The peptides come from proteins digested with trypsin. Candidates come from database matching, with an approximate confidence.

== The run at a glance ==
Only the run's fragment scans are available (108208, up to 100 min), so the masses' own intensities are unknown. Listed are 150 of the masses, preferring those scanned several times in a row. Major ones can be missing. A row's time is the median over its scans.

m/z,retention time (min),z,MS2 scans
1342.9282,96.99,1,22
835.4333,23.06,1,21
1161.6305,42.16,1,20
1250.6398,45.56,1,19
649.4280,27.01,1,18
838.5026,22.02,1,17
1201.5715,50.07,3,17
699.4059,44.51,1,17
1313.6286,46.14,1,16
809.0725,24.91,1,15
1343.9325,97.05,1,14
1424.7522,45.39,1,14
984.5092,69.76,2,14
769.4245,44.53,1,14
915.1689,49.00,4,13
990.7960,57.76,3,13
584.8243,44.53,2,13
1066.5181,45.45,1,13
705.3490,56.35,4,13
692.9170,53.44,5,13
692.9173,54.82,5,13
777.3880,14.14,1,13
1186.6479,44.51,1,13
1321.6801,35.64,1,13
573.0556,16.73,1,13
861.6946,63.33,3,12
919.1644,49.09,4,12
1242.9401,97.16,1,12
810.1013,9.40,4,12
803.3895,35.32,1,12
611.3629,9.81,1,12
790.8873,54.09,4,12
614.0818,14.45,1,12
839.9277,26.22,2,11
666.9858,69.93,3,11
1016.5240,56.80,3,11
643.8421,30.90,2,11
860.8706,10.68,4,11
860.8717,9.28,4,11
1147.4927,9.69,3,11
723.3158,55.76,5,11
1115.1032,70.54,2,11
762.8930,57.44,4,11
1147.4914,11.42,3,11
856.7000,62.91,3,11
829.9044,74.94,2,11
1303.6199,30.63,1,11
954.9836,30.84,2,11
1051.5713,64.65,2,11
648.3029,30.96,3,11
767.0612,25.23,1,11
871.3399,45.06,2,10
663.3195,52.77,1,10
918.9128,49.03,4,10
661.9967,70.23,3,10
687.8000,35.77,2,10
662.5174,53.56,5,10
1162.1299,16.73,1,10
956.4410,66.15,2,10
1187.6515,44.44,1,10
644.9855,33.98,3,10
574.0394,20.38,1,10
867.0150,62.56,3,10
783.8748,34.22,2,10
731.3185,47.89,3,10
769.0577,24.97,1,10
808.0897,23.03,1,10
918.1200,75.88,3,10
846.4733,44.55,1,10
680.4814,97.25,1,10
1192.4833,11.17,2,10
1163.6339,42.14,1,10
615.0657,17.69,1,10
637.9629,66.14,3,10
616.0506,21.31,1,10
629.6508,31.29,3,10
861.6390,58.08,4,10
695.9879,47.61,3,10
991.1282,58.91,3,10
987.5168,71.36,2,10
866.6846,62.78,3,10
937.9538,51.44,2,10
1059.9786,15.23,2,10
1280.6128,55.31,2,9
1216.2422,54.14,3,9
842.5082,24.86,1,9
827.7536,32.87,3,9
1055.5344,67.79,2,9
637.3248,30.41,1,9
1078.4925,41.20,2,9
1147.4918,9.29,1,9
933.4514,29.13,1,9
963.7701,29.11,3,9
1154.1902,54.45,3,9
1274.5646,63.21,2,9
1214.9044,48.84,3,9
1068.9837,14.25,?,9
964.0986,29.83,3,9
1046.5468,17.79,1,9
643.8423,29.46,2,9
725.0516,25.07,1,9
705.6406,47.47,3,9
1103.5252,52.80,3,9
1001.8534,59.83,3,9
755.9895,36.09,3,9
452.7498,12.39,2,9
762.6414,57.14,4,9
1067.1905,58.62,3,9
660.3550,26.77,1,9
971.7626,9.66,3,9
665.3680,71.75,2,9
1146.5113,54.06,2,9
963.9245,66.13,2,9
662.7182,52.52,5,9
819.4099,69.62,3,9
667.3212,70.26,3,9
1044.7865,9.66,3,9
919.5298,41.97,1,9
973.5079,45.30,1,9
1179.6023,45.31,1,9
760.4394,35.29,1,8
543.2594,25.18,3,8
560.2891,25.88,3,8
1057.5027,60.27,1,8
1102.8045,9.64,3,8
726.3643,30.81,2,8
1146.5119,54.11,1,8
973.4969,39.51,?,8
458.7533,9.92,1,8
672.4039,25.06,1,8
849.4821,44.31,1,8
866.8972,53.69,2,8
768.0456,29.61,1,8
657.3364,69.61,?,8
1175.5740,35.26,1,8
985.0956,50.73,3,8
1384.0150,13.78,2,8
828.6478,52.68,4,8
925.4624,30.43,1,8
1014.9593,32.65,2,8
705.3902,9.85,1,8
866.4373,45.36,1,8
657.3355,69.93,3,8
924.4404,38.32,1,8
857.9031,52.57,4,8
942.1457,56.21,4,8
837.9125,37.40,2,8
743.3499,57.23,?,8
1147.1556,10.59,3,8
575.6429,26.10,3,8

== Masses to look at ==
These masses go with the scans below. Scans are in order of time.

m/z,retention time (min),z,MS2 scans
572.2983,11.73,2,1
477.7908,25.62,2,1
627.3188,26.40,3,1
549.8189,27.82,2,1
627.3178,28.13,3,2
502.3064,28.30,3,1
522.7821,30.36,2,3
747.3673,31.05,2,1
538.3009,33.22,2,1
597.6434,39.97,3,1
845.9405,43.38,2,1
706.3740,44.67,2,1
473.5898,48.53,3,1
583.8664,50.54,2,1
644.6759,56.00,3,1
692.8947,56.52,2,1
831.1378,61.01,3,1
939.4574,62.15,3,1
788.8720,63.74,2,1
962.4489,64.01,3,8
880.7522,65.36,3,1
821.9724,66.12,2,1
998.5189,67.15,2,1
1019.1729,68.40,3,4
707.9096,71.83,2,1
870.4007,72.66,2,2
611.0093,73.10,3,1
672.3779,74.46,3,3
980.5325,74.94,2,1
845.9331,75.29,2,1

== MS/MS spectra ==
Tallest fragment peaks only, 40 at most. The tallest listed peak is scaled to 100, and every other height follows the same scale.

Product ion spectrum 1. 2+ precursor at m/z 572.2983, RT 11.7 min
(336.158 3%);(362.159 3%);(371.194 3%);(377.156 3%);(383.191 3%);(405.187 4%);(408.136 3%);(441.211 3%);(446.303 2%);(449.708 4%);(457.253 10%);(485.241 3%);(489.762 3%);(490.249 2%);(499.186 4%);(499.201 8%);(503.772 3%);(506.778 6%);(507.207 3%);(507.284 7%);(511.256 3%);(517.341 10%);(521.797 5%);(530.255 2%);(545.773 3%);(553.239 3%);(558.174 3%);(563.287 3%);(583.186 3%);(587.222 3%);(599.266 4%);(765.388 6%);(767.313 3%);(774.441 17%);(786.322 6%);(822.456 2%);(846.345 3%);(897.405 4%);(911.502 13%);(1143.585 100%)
Peaks accounted for: 446.303 (y4), 517.341 (y5), 774.441 (y7), 911.502 (y8), 506.778 (y9 2+), 499.201 (b4), 449.708 (b8 2+), 767.313 (b7-H2O), 1143.585 (precursor), 507.284 (y9 2+ M+1)
Putative peptide: MTHEQASLVK 99%

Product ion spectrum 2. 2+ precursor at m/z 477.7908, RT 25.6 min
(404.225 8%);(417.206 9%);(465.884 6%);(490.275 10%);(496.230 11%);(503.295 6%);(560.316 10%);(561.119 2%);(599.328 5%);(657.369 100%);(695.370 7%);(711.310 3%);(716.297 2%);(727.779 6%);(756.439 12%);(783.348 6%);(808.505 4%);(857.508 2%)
Peaks accounted for: 404.225 (y4), 503.295 (y5), 560.316 (y6), 657.369 (y7), 756.439 (y8)
Putative peptide: VVVPGVTGAR 99%

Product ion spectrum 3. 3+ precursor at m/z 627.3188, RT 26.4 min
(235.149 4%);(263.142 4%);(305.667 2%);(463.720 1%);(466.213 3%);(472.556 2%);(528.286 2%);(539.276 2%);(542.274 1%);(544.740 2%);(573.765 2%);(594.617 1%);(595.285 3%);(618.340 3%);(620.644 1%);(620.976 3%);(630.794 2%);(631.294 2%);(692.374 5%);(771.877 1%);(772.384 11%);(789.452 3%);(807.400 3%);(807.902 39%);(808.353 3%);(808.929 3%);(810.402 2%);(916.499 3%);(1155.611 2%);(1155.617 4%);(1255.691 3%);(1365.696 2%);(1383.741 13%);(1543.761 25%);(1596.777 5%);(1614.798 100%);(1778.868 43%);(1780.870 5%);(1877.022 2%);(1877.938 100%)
Peaks accounted for: 1543.761 (y13), 772.384 (y13 2+), 1614.798 (y14), 807.902 (y14 2+), 807.400 (b7), 1596.777 (y14-H2O), 620.976 (precursor-H2O 3+)
Putative peptide: YTARTVDAKTTFDFDK with an M+1 precursor 30%

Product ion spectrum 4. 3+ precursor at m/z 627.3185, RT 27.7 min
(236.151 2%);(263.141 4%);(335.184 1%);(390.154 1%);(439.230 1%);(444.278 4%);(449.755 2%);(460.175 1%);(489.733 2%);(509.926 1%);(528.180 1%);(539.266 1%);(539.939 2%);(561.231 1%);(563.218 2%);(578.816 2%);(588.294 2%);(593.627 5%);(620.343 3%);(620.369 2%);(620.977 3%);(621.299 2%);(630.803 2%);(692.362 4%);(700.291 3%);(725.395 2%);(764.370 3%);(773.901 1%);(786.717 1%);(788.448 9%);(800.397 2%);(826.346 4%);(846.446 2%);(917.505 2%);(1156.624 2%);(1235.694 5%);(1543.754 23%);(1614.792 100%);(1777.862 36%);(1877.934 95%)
Peaks accounted for: -
Putative peptide: no peptide assigned

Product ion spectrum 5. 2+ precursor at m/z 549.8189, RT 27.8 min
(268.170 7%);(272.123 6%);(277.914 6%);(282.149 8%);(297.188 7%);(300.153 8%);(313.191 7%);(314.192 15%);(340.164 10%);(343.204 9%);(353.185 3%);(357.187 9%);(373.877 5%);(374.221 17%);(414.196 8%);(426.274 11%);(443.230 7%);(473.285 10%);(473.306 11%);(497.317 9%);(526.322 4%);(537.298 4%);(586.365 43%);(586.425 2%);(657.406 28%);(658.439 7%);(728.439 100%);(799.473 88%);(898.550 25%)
Peaks accounted for: 374.221 (y3), 473.285 (y4), 586.365 (y5), 657.406 (y6), 728.439 (y7), 799.473 (y8), 898.550 (y9), 300.153 (b3), 357.187 (y3-NH3), 282.149 (b3-H2O), 353.185 (b4-H2O)
Putative peptide: AEVAAALVAQR 99%

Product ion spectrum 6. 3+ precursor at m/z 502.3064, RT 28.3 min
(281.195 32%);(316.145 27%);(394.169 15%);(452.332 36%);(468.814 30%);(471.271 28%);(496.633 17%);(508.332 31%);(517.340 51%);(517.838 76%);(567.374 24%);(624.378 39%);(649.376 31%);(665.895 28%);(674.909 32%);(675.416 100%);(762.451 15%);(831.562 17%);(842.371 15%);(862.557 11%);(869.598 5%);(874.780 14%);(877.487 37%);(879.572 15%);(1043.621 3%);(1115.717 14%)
Peaks accounted for: 879.572 (y7), 468.814 (y8 2+), 517.340 (y9 2+), 624.378 (y11 2+), 674.909 (y12 2+), 665.895 (b13 2+), 862.557 (y7-NH3), 1115.717 (y10-NH3), 496.633 (precursor-NH3 3+)
Putative peptide: GVTDVPGLKPRPIR 90%

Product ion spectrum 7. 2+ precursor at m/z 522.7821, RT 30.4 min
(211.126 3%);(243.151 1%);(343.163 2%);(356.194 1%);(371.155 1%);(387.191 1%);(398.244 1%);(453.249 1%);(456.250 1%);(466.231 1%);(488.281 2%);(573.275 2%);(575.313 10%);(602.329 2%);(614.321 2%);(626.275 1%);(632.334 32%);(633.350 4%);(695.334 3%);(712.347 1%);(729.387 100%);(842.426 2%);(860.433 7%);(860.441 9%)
Peaks accounted for: 488.281 (y4), 575.313 (y5), 632.334 (y6), 729.387 (y7), 860.433 (y8), 614.321 (y6-H2O), 356.194 (y7-H2O 2+), 371.155 (int(PGSE))
Putative peptide: ALMPGSELAR 99%

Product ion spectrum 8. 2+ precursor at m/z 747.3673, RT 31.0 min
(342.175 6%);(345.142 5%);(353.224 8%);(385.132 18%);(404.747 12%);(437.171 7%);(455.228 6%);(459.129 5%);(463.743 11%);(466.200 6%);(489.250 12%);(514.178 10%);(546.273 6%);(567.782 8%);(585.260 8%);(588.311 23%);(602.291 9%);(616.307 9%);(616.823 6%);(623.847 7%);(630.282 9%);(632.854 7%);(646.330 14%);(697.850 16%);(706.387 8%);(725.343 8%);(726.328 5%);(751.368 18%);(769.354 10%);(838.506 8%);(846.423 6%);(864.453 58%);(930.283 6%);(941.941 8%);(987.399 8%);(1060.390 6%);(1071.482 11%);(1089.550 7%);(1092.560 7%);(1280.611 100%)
Peaks accounted for: 489.250 (y4), 588.311 (y5), 751.368 (y6), 864.453 (y7), 1092.560 (y9), 630.282 (b6), 385.132 (b4-NH3), 514.178 (b5-NH3), 725.343 (b7-H2O), 726.328 (b7-NH3), 345.142 (int(TEN))
Putative peptide: GTENEVLYVENAR 90%

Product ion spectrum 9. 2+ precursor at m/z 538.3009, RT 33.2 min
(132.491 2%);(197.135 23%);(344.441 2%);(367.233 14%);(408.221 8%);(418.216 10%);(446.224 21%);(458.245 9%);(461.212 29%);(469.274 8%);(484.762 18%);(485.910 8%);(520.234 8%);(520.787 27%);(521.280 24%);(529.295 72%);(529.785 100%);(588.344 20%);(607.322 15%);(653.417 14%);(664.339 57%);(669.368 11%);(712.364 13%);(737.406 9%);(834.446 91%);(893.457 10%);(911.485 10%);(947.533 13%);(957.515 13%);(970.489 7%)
Peaks accounted for: 408.221 (y4), 607.322 (y6), 664.339 (y7), 834.446 (y9), 947.533 (y10), 469.274 (b5), 911.485 (b10-H2O), 529.295 (precursor-H2O 2+), 529.785 (precursor-NH3 2+)
Putative peptide: QLGIGAQFGGK 98%

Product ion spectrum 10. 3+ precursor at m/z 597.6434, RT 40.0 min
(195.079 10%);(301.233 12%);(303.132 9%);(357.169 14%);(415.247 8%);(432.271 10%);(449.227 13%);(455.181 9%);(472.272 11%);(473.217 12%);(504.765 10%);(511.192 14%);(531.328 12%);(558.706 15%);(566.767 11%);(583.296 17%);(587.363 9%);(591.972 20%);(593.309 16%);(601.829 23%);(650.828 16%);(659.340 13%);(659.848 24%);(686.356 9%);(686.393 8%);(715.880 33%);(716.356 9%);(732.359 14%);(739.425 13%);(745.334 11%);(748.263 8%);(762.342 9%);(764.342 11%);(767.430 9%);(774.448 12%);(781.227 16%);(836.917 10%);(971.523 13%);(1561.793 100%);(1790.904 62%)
Peaks accounted for: 432.271 (y3), 601.829 (y10 2+), 659.340 (y11 2+), 715.880 (y12 2+), 1561.793 (y13), 415.247 (y3-NH3), 686.393 (y6-NH3), 593.309 (y10-NH3 2+), 650.828 (y11-NH3 2+), 836.917 (y14-NH3 2+), 591.972 (precursor-NH3 3+), 1790.904 (precursor)
Putative peptide: TQMLDQEELLASTRR 90%

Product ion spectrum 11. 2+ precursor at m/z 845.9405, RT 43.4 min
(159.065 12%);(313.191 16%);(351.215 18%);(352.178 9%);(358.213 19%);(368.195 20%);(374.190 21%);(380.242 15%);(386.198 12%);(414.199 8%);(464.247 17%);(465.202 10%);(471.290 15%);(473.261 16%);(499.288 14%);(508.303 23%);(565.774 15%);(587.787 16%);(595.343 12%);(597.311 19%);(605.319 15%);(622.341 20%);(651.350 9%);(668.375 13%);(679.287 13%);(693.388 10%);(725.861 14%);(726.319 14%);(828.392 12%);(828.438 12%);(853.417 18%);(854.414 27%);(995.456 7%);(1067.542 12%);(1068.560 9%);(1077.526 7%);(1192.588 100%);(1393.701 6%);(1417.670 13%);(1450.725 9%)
Peaks accounted for: 508.303 (y4), 622.341 (y5), 693.388 (y6), 853.417 (y7), 1192.588 (y10), 386.198 (b5), 499.288 (b6), 1417.670 (b14), 605.319 (y5-NH3), 1077.526 (y9-H2O), 587.787 (y10-H2O 2+), 368.195 (b5-H2O), 471.290 (a6)
Putative peptide: GIAGSLPELC(+57.02)ANPHVR 90%

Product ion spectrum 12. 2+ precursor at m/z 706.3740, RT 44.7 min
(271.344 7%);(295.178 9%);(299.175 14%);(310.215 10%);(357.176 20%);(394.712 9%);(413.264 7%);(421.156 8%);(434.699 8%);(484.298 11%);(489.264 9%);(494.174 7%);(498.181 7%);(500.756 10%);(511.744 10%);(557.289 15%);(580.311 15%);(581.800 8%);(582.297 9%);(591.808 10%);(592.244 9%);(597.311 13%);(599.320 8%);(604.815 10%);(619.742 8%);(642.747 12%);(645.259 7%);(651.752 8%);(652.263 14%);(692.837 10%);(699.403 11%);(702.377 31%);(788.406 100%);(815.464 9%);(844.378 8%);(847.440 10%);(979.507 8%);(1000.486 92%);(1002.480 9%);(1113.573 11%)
Peaks accounted for: 788.406 (y7), 394.712 (y7 2+), 1000.486 (y9), 500.756 (y9 2+), 1113.573 (y10), 557.289 (y10 2+), 299.175 (b3), 604.815 (y11-H2O 2+)
Putative peptide: ANIIPDPSMAQVR 90%

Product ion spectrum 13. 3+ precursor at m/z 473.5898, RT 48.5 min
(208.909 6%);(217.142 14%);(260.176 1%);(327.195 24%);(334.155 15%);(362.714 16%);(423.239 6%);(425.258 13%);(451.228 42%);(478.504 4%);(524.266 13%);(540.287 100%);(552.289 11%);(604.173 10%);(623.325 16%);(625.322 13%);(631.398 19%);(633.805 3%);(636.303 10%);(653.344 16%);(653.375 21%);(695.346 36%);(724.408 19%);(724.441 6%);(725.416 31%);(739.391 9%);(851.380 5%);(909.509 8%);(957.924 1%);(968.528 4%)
Peaks accounted for: 425.258 (y3), 540.287 (y4), 653.375 (y5), 327.195 (y5 2+), 724.408 (y6), 362.714 (y6 2+), 968.528 (y8), 451.228 (b4), 695.346 (b6), 334.155 (b3-H2O)
Putative peptide: HVDVPFAIDHLR 90%

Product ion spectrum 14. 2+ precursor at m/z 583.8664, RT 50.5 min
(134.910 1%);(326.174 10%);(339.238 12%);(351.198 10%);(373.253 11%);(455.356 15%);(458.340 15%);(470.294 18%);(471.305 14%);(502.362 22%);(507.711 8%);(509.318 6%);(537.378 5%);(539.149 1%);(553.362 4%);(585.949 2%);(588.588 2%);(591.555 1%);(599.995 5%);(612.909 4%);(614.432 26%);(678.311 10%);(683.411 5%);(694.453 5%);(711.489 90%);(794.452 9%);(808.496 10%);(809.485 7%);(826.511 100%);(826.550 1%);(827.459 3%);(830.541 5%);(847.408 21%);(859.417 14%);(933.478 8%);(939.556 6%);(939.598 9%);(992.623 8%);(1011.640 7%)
Peaks accounted for: 373.253 (y3), 614.432 (y5), 711.489 (y6), 826.511 (y7), 939.598 (y8), 470.294 (y8 2+), 992.623 (b10), 694.453 (y6-NH3), 808.496 (y7-H2O), 809.485 (y7-NH3), 339.238 (int(PLK))
Putative peptide: GGIIDPLKVVR 99%

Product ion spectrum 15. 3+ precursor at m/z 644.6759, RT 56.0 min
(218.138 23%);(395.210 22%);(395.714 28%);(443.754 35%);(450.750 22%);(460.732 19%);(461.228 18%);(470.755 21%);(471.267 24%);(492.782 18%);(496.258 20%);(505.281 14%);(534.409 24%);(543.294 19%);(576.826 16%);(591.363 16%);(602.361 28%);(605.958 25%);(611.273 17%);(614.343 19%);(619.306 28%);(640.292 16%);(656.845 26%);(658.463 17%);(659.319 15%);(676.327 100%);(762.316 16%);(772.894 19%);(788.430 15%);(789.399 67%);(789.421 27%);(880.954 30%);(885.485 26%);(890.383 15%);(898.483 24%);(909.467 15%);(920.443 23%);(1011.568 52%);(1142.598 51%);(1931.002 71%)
Peaks accounted for: 619.306 (y5), 676.327 (y6), 789.421 (y7), 395.210 (y7 2+), 920.443 (y8), 460.732 (y8 2+), 880.954 (y16 2+), 909.467 (y17 2+), 470.755 (b9 2+), 1011.568 (b10), 1142.598 (b11), 656.845 (b13 2+), 1931.002 (precursor), 395.714 (y7 2+ M+1)
Putative peptide: LGSELRGQVAMLGDELSR with an M+1 precursor 90%

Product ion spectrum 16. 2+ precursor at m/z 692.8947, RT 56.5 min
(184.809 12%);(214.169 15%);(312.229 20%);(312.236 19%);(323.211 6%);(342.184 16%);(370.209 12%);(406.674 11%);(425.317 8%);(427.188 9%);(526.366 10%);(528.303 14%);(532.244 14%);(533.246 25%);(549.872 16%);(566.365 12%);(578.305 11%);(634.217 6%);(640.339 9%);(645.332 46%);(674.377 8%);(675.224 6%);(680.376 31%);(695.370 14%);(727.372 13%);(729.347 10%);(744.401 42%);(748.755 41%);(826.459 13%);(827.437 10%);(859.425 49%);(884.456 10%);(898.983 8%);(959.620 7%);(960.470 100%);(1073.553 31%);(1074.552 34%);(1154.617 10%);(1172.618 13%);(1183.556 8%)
Peaks accounted for: 532.244 (y4), 645.332 (y5), 744.401 (y6), 859.425 (y7), 960.470 (y8), 1073.553 (y9), 1172.618 (y10), 312.229 (b3), 425.317 (b4), 526.366 (b5), 727.372 (y6-NH3), 1154.617 (y10-H2O), 578.305 (y10-NH3 2+), 1074.552 (y9 M+1)
Putative peptide: LVVITDVIDQNR 99%

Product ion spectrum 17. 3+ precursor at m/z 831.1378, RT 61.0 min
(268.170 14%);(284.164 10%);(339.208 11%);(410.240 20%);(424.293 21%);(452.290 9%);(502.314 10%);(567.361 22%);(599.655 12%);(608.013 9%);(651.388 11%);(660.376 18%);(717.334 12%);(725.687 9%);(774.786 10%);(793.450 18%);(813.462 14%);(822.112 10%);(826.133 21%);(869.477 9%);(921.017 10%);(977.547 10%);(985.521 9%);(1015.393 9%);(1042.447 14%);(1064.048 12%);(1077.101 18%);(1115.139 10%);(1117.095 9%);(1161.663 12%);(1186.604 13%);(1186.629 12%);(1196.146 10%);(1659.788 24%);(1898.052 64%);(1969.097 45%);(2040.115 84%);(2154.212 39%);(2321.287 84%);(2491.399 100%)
Peaks accounted for: 660.376 (y6), 1186.604 (y11), 813.462 (y15 2+), 921.017 (y17 2+), 1898.052 (y18), 1969.097 (y19), 2040.115 (y20), 1077.101 (y21 2+), 2321.287 (y23), 268.170 (b3), 339.208 (b4), 452.290 (b5), 651.388 (b8), 793.450 (b17-NH3 2+), 424.293 (a5), 2491.399 (precursor)
Putative peptide: LGPALAAGNTVVLKPAEQTPMTALK 90%

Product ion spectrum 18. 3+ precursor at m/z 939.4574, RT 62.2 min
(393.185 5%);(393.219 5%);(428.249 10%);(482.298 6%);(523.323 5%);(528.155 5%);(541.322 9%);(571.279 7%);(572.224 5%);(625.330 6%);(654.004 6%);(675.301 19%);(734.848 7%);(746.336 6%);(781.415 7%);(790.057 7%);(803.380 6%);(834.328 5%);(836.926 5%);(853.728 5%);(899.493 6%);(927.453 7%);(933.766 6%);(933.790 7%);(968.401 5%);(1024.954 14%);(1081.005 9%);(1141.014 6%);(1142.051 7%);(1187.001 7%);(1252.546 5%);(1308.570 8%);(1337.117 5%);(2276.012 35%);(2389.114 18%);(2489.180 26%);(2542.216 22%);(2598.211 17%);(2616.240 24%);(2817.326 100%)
Peaks accounted for: 1252.546 (y10), 675.301 (y11 2+), 746.336 (y13 2+), 1081.005 (y19 2+), 2276.012 (y20), 2389.114 (y21), 2616.240 (y23), 428.249 (b4), 2598.211 (y23-H2O), 523.323 (b5-H2O), 933.790 (precursor-NH3 3+)
Putative peptide: SLQVLDLEDAQLAAPQDSTYQHMSR 90%

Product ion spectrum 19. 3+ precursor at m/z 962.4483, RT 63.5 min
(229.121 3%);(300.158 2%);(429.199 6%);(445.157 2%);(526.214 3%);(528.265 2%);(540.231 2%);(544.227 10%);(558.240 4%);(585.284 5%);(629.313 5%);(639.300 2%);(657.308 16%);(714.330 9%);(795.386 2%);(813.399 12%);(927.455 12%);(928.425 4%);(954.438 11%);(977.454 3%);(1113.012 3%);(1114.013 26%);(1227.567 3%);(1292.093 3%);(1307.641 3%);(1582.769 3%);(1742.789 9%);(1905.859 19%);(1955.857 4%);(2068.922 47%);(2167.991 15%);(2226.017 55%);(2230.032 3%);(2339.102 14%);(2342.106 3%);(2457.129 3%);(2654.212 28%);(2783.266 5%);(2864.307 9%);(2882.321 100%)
Peaks accounted for: 585.284 (y9 2+), 1742.789 (y14), 928.425 (y15 2+)
Putative peptide: VFDQYLN(+0.98)FITLEDDM(+15.99)FVLC(+57.02)NQNK with an M+2 precursor 15%; or VFDQYLNFITLEDDM(+15.99)FVLC(+57.02)NQNK with an M+3 precursor 10%
A deamidated peptide is hard to tell from a heavier isotope of the unmodified one.

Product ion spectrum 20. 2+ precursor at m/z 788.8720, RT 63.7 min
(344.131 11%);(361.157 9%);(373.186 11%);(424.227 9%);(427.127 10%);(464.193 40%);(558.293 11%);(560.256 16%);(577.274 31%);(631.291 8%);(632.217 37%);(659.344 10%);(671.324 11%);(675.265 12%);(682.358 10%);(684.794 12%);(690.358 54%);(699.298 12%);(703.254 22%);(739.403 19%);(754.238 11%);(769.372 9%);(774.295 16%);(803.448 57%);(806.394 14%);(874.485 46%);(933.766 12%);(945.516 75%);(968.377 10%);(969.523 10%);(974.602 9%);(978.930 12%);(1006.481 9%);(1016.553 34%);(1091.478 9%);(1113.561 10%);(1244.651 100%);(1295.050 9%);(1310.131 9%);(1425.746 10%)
Peaks accounted for: 464.193 (y3), 577.274 (y4), 690.358 (y5), 803.448 (y6), 874.485 (y7), 945.516 (y8), 1016.553 (y9), 1244.651 (y11), 632.217 (b6), 703.254 (b7), 774.295 (b8), 1113.561 (b11), 560.256 (y4-NH3), 671.324 (y12-H2O 2+)
Putative peptide: GC(+57.02)DPMAAALLIEC(+57.02)R 99%

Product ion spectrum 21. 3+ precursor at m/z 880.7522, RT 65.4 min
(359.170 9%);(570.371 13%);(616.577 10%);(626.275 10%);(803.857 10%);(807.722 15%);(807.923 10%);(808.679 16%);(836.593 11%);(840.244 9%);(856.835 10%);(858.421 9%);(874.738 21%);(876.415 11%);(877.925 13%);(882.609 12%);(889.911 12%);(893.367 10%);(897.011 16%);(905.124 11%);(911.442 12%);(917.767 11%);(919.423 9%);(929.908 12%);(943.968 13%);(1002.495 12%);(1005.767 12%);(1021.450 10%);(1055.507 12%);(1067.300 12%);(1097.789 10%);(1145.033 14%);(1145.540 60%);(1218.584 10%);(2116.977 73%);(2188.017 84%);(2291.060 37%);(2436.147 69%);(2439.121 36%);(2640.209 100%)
Peaks accounted for: 570.371 (y5), 943.968 (y17 2+), 2116.977 (y19), 2188.017 (y20), 1145.033 (y21 2+), 2436.147 (y22), 1218.584 (y22 2+), 877.925 (y16-NH3 2+), 874.738 (precursor-H2O 3+), 2640.209 (precursor)
Putative peptide: GFFTADDDSAELSANDEWVPLKGR 90%

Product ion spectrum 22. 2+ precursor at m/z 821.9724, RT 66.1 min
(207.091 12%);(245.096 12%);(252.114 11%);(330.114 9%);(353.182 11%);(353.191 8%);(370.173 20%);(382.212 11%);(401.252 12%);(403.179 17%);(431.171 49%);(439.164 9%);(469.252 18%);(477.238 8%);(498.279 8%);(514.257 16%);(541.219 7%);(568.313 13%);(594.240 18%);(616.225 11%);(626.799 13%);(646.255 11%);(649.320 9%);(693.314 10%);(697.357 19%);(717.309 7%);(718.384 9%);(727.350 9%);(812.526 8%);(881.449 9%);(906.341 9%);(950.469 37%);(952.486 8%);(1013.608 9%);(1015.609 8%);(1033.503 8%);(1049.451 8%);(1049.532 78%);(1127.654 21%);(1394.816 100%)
Peaks accounted for: 812.526 (y7), 1013.608 (y9), 1127.654 (y10), 1394.816 (y13), 498.279 (b5-H2O), 727.350 (b7-NH3)
Putative peptide: FTPAVNNSNALLLLR 90%

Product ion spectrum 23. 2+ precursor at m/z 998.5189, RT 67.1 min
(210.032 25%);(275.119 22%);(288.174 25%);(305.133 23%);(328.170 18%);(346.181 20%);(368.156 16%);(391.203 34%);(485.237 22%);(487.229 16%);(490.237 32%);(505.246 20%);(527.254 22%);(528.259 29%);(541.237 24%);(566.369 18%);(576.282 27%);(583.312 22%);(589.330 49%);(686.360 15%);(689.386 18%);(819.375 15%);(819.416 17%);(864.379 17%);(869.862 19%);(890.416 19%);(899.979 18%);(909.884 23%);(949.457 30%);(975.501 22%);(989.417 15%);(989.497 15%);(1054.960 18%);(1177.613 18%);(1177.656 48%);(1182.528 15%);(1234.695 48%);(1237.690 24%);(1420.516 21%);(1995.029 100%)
Peaks accounted for: 1177.656 (y11), 589.330 (y11 2+), 1234.695 (y12), 505.246 (b5), 576.282 (b6), 819.375 (b8), 487.229 (b5-H2O), 989.497 (precursor-H2O 2+)
Putative peptide: AASFQAWGPPSPELLAPTR 60%

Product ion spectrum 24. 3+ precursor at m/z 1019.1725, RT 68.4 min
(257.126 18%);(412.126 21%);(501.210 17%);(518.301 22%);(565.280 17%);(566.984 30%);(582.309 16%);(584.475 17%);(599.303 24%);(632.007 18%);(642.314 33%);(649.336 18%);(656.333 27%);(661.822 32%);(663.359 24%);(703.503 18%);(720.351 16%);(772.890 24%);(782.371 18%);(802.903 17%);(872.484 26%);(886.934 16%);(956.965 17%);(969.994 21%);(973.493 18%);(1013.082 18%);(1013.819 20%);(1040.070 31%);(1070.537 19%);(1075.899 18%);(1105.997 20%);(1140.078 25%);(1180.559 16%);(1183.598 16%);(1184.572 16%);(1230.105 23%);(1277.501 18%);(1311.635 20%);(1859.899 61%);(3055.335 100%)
Peaks accounted for: 1183.598 (y14), 1311.635 (y16), 656.333 (y16 2+), 720.351 (y17 2+), 886.934 (y20 2+), 1859.899 (y21), 599.303 (b5), 1140.078 (y25-H2O 2+), 257.126 (int(QGA))
Putative peptide: ELEQVC(+57.02)NPIISGLYQGAGGPGPGGFGAQGPK 60%

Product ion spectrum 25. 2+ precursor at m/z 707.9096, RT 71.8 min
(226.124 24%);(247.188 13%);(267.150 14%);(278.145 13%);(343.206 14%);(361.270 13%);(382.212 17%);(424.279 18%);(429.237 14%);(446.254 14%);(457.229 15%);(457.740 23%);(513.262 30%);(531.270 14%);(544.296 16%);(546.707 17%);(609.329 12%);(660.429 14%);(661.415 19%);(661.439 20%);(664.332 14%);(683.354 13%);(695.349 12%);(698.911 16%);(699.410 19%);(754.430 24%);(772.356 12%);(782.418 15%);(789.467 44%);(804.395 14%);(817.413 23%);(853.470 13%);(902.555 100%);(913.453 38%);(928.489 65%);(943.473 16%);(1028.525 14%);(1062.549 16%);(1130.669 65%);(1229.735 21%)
Peaks accounted for: 660.429 (y6), 789.467 (y7), 902.555 (y8), 1130.669 (y10), 1229.735 (y11), 513.262 (b5), 943.473 (b9), 609.329 (b6-NH3), 698.911 (precursor-H2O 2+), 699.410 (precursor-H2O 2+ M+1)
Putative peptide: NAVDLLETSLLVK 99%

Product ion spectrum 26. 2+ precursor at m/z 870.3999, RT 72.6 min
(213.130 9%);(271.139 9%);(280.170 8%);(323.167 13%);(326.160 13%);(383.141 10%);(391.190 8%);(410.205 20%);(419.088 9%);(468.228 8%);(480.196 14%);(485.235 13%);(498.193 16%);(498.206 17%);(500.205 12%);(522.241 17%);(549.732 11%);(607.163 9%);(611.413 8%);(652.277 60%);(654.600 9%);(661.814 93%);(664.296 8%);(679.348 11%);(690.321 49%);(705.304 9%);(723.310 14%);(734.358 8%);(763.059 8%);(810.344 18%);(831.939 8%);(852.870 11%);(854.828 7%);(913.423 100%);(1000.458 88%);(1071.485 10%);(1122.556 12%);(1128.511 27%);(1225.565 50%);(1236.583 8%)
Peaks accounted for: 391.190 (y3), 522.241 (y4), 913.423 (y7), 1000.458 (y8), 1128.511 (y10), 1225.565 (y11), 661.814 (y12 2+), 690.321 (y13 2+), 1071.485 (b11), 652.277 (y5-NH3), 410.205 (int(PPGAS))
Putative peptide: C(+57.02)LSGPPGASPFFMSER 99%

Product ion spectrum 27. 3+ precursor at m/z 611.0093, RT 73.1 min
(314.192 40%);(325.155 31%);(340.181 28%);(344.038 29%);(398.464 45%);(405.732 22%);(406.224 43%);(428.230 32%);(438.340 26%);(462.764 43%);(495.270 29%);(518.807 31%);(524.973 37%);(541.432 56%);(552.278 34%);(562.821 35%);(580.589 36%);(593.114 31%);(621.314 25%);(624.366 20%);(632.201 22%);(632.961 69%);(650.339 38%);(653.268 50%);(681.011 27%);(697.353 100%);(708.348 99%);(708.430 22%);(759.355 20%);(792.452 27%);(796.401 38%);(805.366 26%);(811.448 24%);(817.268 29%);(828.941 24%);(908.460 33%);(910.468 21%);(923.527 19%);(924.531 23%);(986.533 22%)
Peaks accounted for: 621.314 (y5), 708.348 (y6), 908.460 (y8), 428.230 (b4), 697.353 (b7), 405.732 (b8 2+), 923.527 (b9), 518.807 (b10 2+), 828.941 (b16 2+), 340.181 (b7-H2O 2+)
Putative peptide: NKANPTALLLSSAMMLR 90%

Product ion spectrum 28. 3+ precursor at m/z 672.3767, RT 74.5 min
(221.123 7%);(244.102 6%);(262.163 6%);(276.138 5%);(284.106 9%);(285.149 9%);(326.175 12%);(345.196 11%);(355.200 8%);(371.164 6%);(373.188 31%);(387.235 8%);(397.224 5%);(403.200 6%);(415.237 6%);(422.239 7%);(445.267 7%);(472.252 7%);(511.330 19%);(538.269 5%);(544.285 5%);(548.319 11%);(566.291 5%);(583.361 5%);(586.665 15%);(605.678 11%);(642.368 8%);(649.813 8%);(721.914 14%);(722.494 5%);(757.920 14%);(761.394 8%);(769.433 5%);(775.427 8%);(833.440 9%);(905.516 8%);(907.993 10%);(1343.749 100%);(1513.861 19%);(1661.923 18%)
Peaks accounted for: 511.330 (y5), 905.516 (y8), 1343.749 (y12), 721.914 (y13 2+), 1513.861 (y14), 586.665 (y16 3+), 907.993 (y17 2+), 605.678 (y17 3+), 355.200 (b4), 769.433 (b8), 326.175 (int(VPE)), 373.188 (int(GPFA)), 415.237 (int(IGPF))
Putative peptide: SIGPFAVPEVIHWAPGLPK 90%

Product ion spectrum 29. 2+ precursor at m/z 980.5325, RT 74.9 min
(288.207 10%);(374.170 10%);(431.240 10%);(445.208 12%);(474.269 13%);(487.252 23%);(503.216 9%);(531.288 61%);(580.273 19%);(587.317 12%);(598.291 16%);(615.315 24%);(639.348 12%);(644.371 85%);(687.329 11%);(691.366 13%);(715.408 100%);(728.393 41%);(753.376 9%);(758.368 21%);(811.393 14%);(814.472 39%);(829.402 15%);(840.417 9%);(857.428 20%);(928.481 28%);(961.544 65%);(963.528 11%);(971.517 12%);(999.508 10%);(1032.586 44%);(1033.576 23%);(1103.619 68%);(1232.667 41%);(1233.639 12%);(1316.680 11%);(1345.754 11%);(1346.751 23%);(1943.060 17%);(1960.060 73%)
Peaks accounted for: 288.207 (y2), 474.269 (y4), 531.288 (y5), 644.371 (y6), 715.408 (y7), 814.472 (y8), 961.544 (y9), 1032.586 (y10), 1103.619 (y11), 1232.667 (y12), 1345.754 (y13), 487.252 (b6), 615.315 (b7), 728.393 (b8), 857.428 (b9), 928.481 (b10), 999.508 (b11), 1316.680 (b14), 598.291 (b7-NH3), 840.417 (b9-NH3), 587.317 (a7), 971.517 (precursor-H2O 2+), 1960.060 (precursor)
Putative peptide: VAASSAQLEAAFVALGGELR 99%

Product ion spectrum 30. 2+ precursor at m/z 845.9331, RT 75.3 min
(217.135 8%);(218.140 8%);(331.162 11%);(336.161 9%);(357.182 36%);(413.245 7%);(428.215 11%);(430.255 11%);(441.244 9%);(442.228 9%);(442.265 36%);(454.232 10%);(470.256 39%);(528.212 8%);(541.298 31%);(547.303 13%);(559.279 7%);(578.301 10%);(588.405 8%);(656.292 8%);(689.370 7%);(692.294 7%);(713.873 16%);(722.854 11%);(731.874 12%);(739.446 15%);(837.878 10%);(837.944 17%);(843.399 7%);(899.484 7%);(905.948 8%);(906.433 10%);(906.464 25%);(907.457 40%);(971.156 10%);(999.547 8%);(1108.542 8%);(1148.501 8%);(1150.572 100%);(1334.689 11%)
Peaks accounted for: 547.303 (y4), 906.464 (y7), 1150.572 (y9), 1334.689 (y11), 731.874 (y12 2+), 357.182 (b3), 470.256 (b4), 541.298 (b5), 442.265 (a4), 442.228 (int(EQLA))
Putative peptide: VEQLAPFPFDLVC(+57.02)R 90%

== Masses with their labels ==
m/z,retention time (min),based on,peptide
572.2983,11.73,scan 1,MTHEQASLVK
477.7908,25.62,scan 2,VVVPGVTGAR
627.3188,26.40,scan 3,YTARTVDAKTTFDFDK with an M+1 precursor (only a guess)
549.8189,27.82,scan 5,AEVAAALVAQR
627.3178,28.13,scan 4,not assigned
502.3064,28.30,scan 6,GVTDVPGLKPRPIR
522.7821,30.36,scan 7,ALMPGSELAR
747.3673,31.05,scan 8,GTENEVLYVENAR
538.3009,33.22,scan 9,QLGIGAQFGGK
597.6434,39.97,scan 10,TQMLDQEELLASTRR
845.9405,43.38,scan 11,GIAGSLPELC(+57.02)ANPHVR
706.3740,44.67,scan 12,ANIIPDPSMAQVR
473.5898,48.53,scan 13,HVDVPFAIDHLR
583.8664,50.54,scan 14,GGIIDPLKVVR
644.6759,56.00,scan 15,LGSELRGQVAMLGDELSR with an M+1 precursor
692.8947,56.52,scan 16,LVVITDVIDQNR
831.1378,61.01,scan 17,LGPALAAGNTVVLKPAEQTPMTALK
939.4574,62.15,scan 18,SLQVLDLEDAQLAAPQDSTYQHMSR
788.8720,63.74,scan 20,GC(+57.02)DPMAAALLIEC(+57.02)R
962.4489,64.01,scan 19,VFDQYLN(+0.98)FITLEDDM(+15.99)FVLC(+57.02)NQNK with an M+2 precursor (only a guess)
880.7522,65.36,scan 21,GFFTADDDSAELSANDEWVPLKGR
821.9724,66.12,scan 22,FTPAVNNSNALLLLR
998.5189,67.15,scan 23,AASFQAWGPPSPELLAPTR (uncertain)
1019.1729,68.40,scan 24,ELEQVC(+57.02)NPIISGLYQGAGGPGPGGFGAQGPK (uncertain)
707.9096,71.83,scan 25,NAVDLLETSLLVK
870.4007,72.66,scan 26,C(+57.02)LSGPPGASPFFMSER
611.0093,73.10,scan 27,NKANPTALLLSSAMMLR
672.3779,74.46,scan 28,SIGPFAVPEVIHWAPGLPK
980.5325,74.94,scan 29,VAASSAQLEAAFVALGGELR
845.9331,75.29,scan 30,VEQLAPFPFDLVC(+57.02)R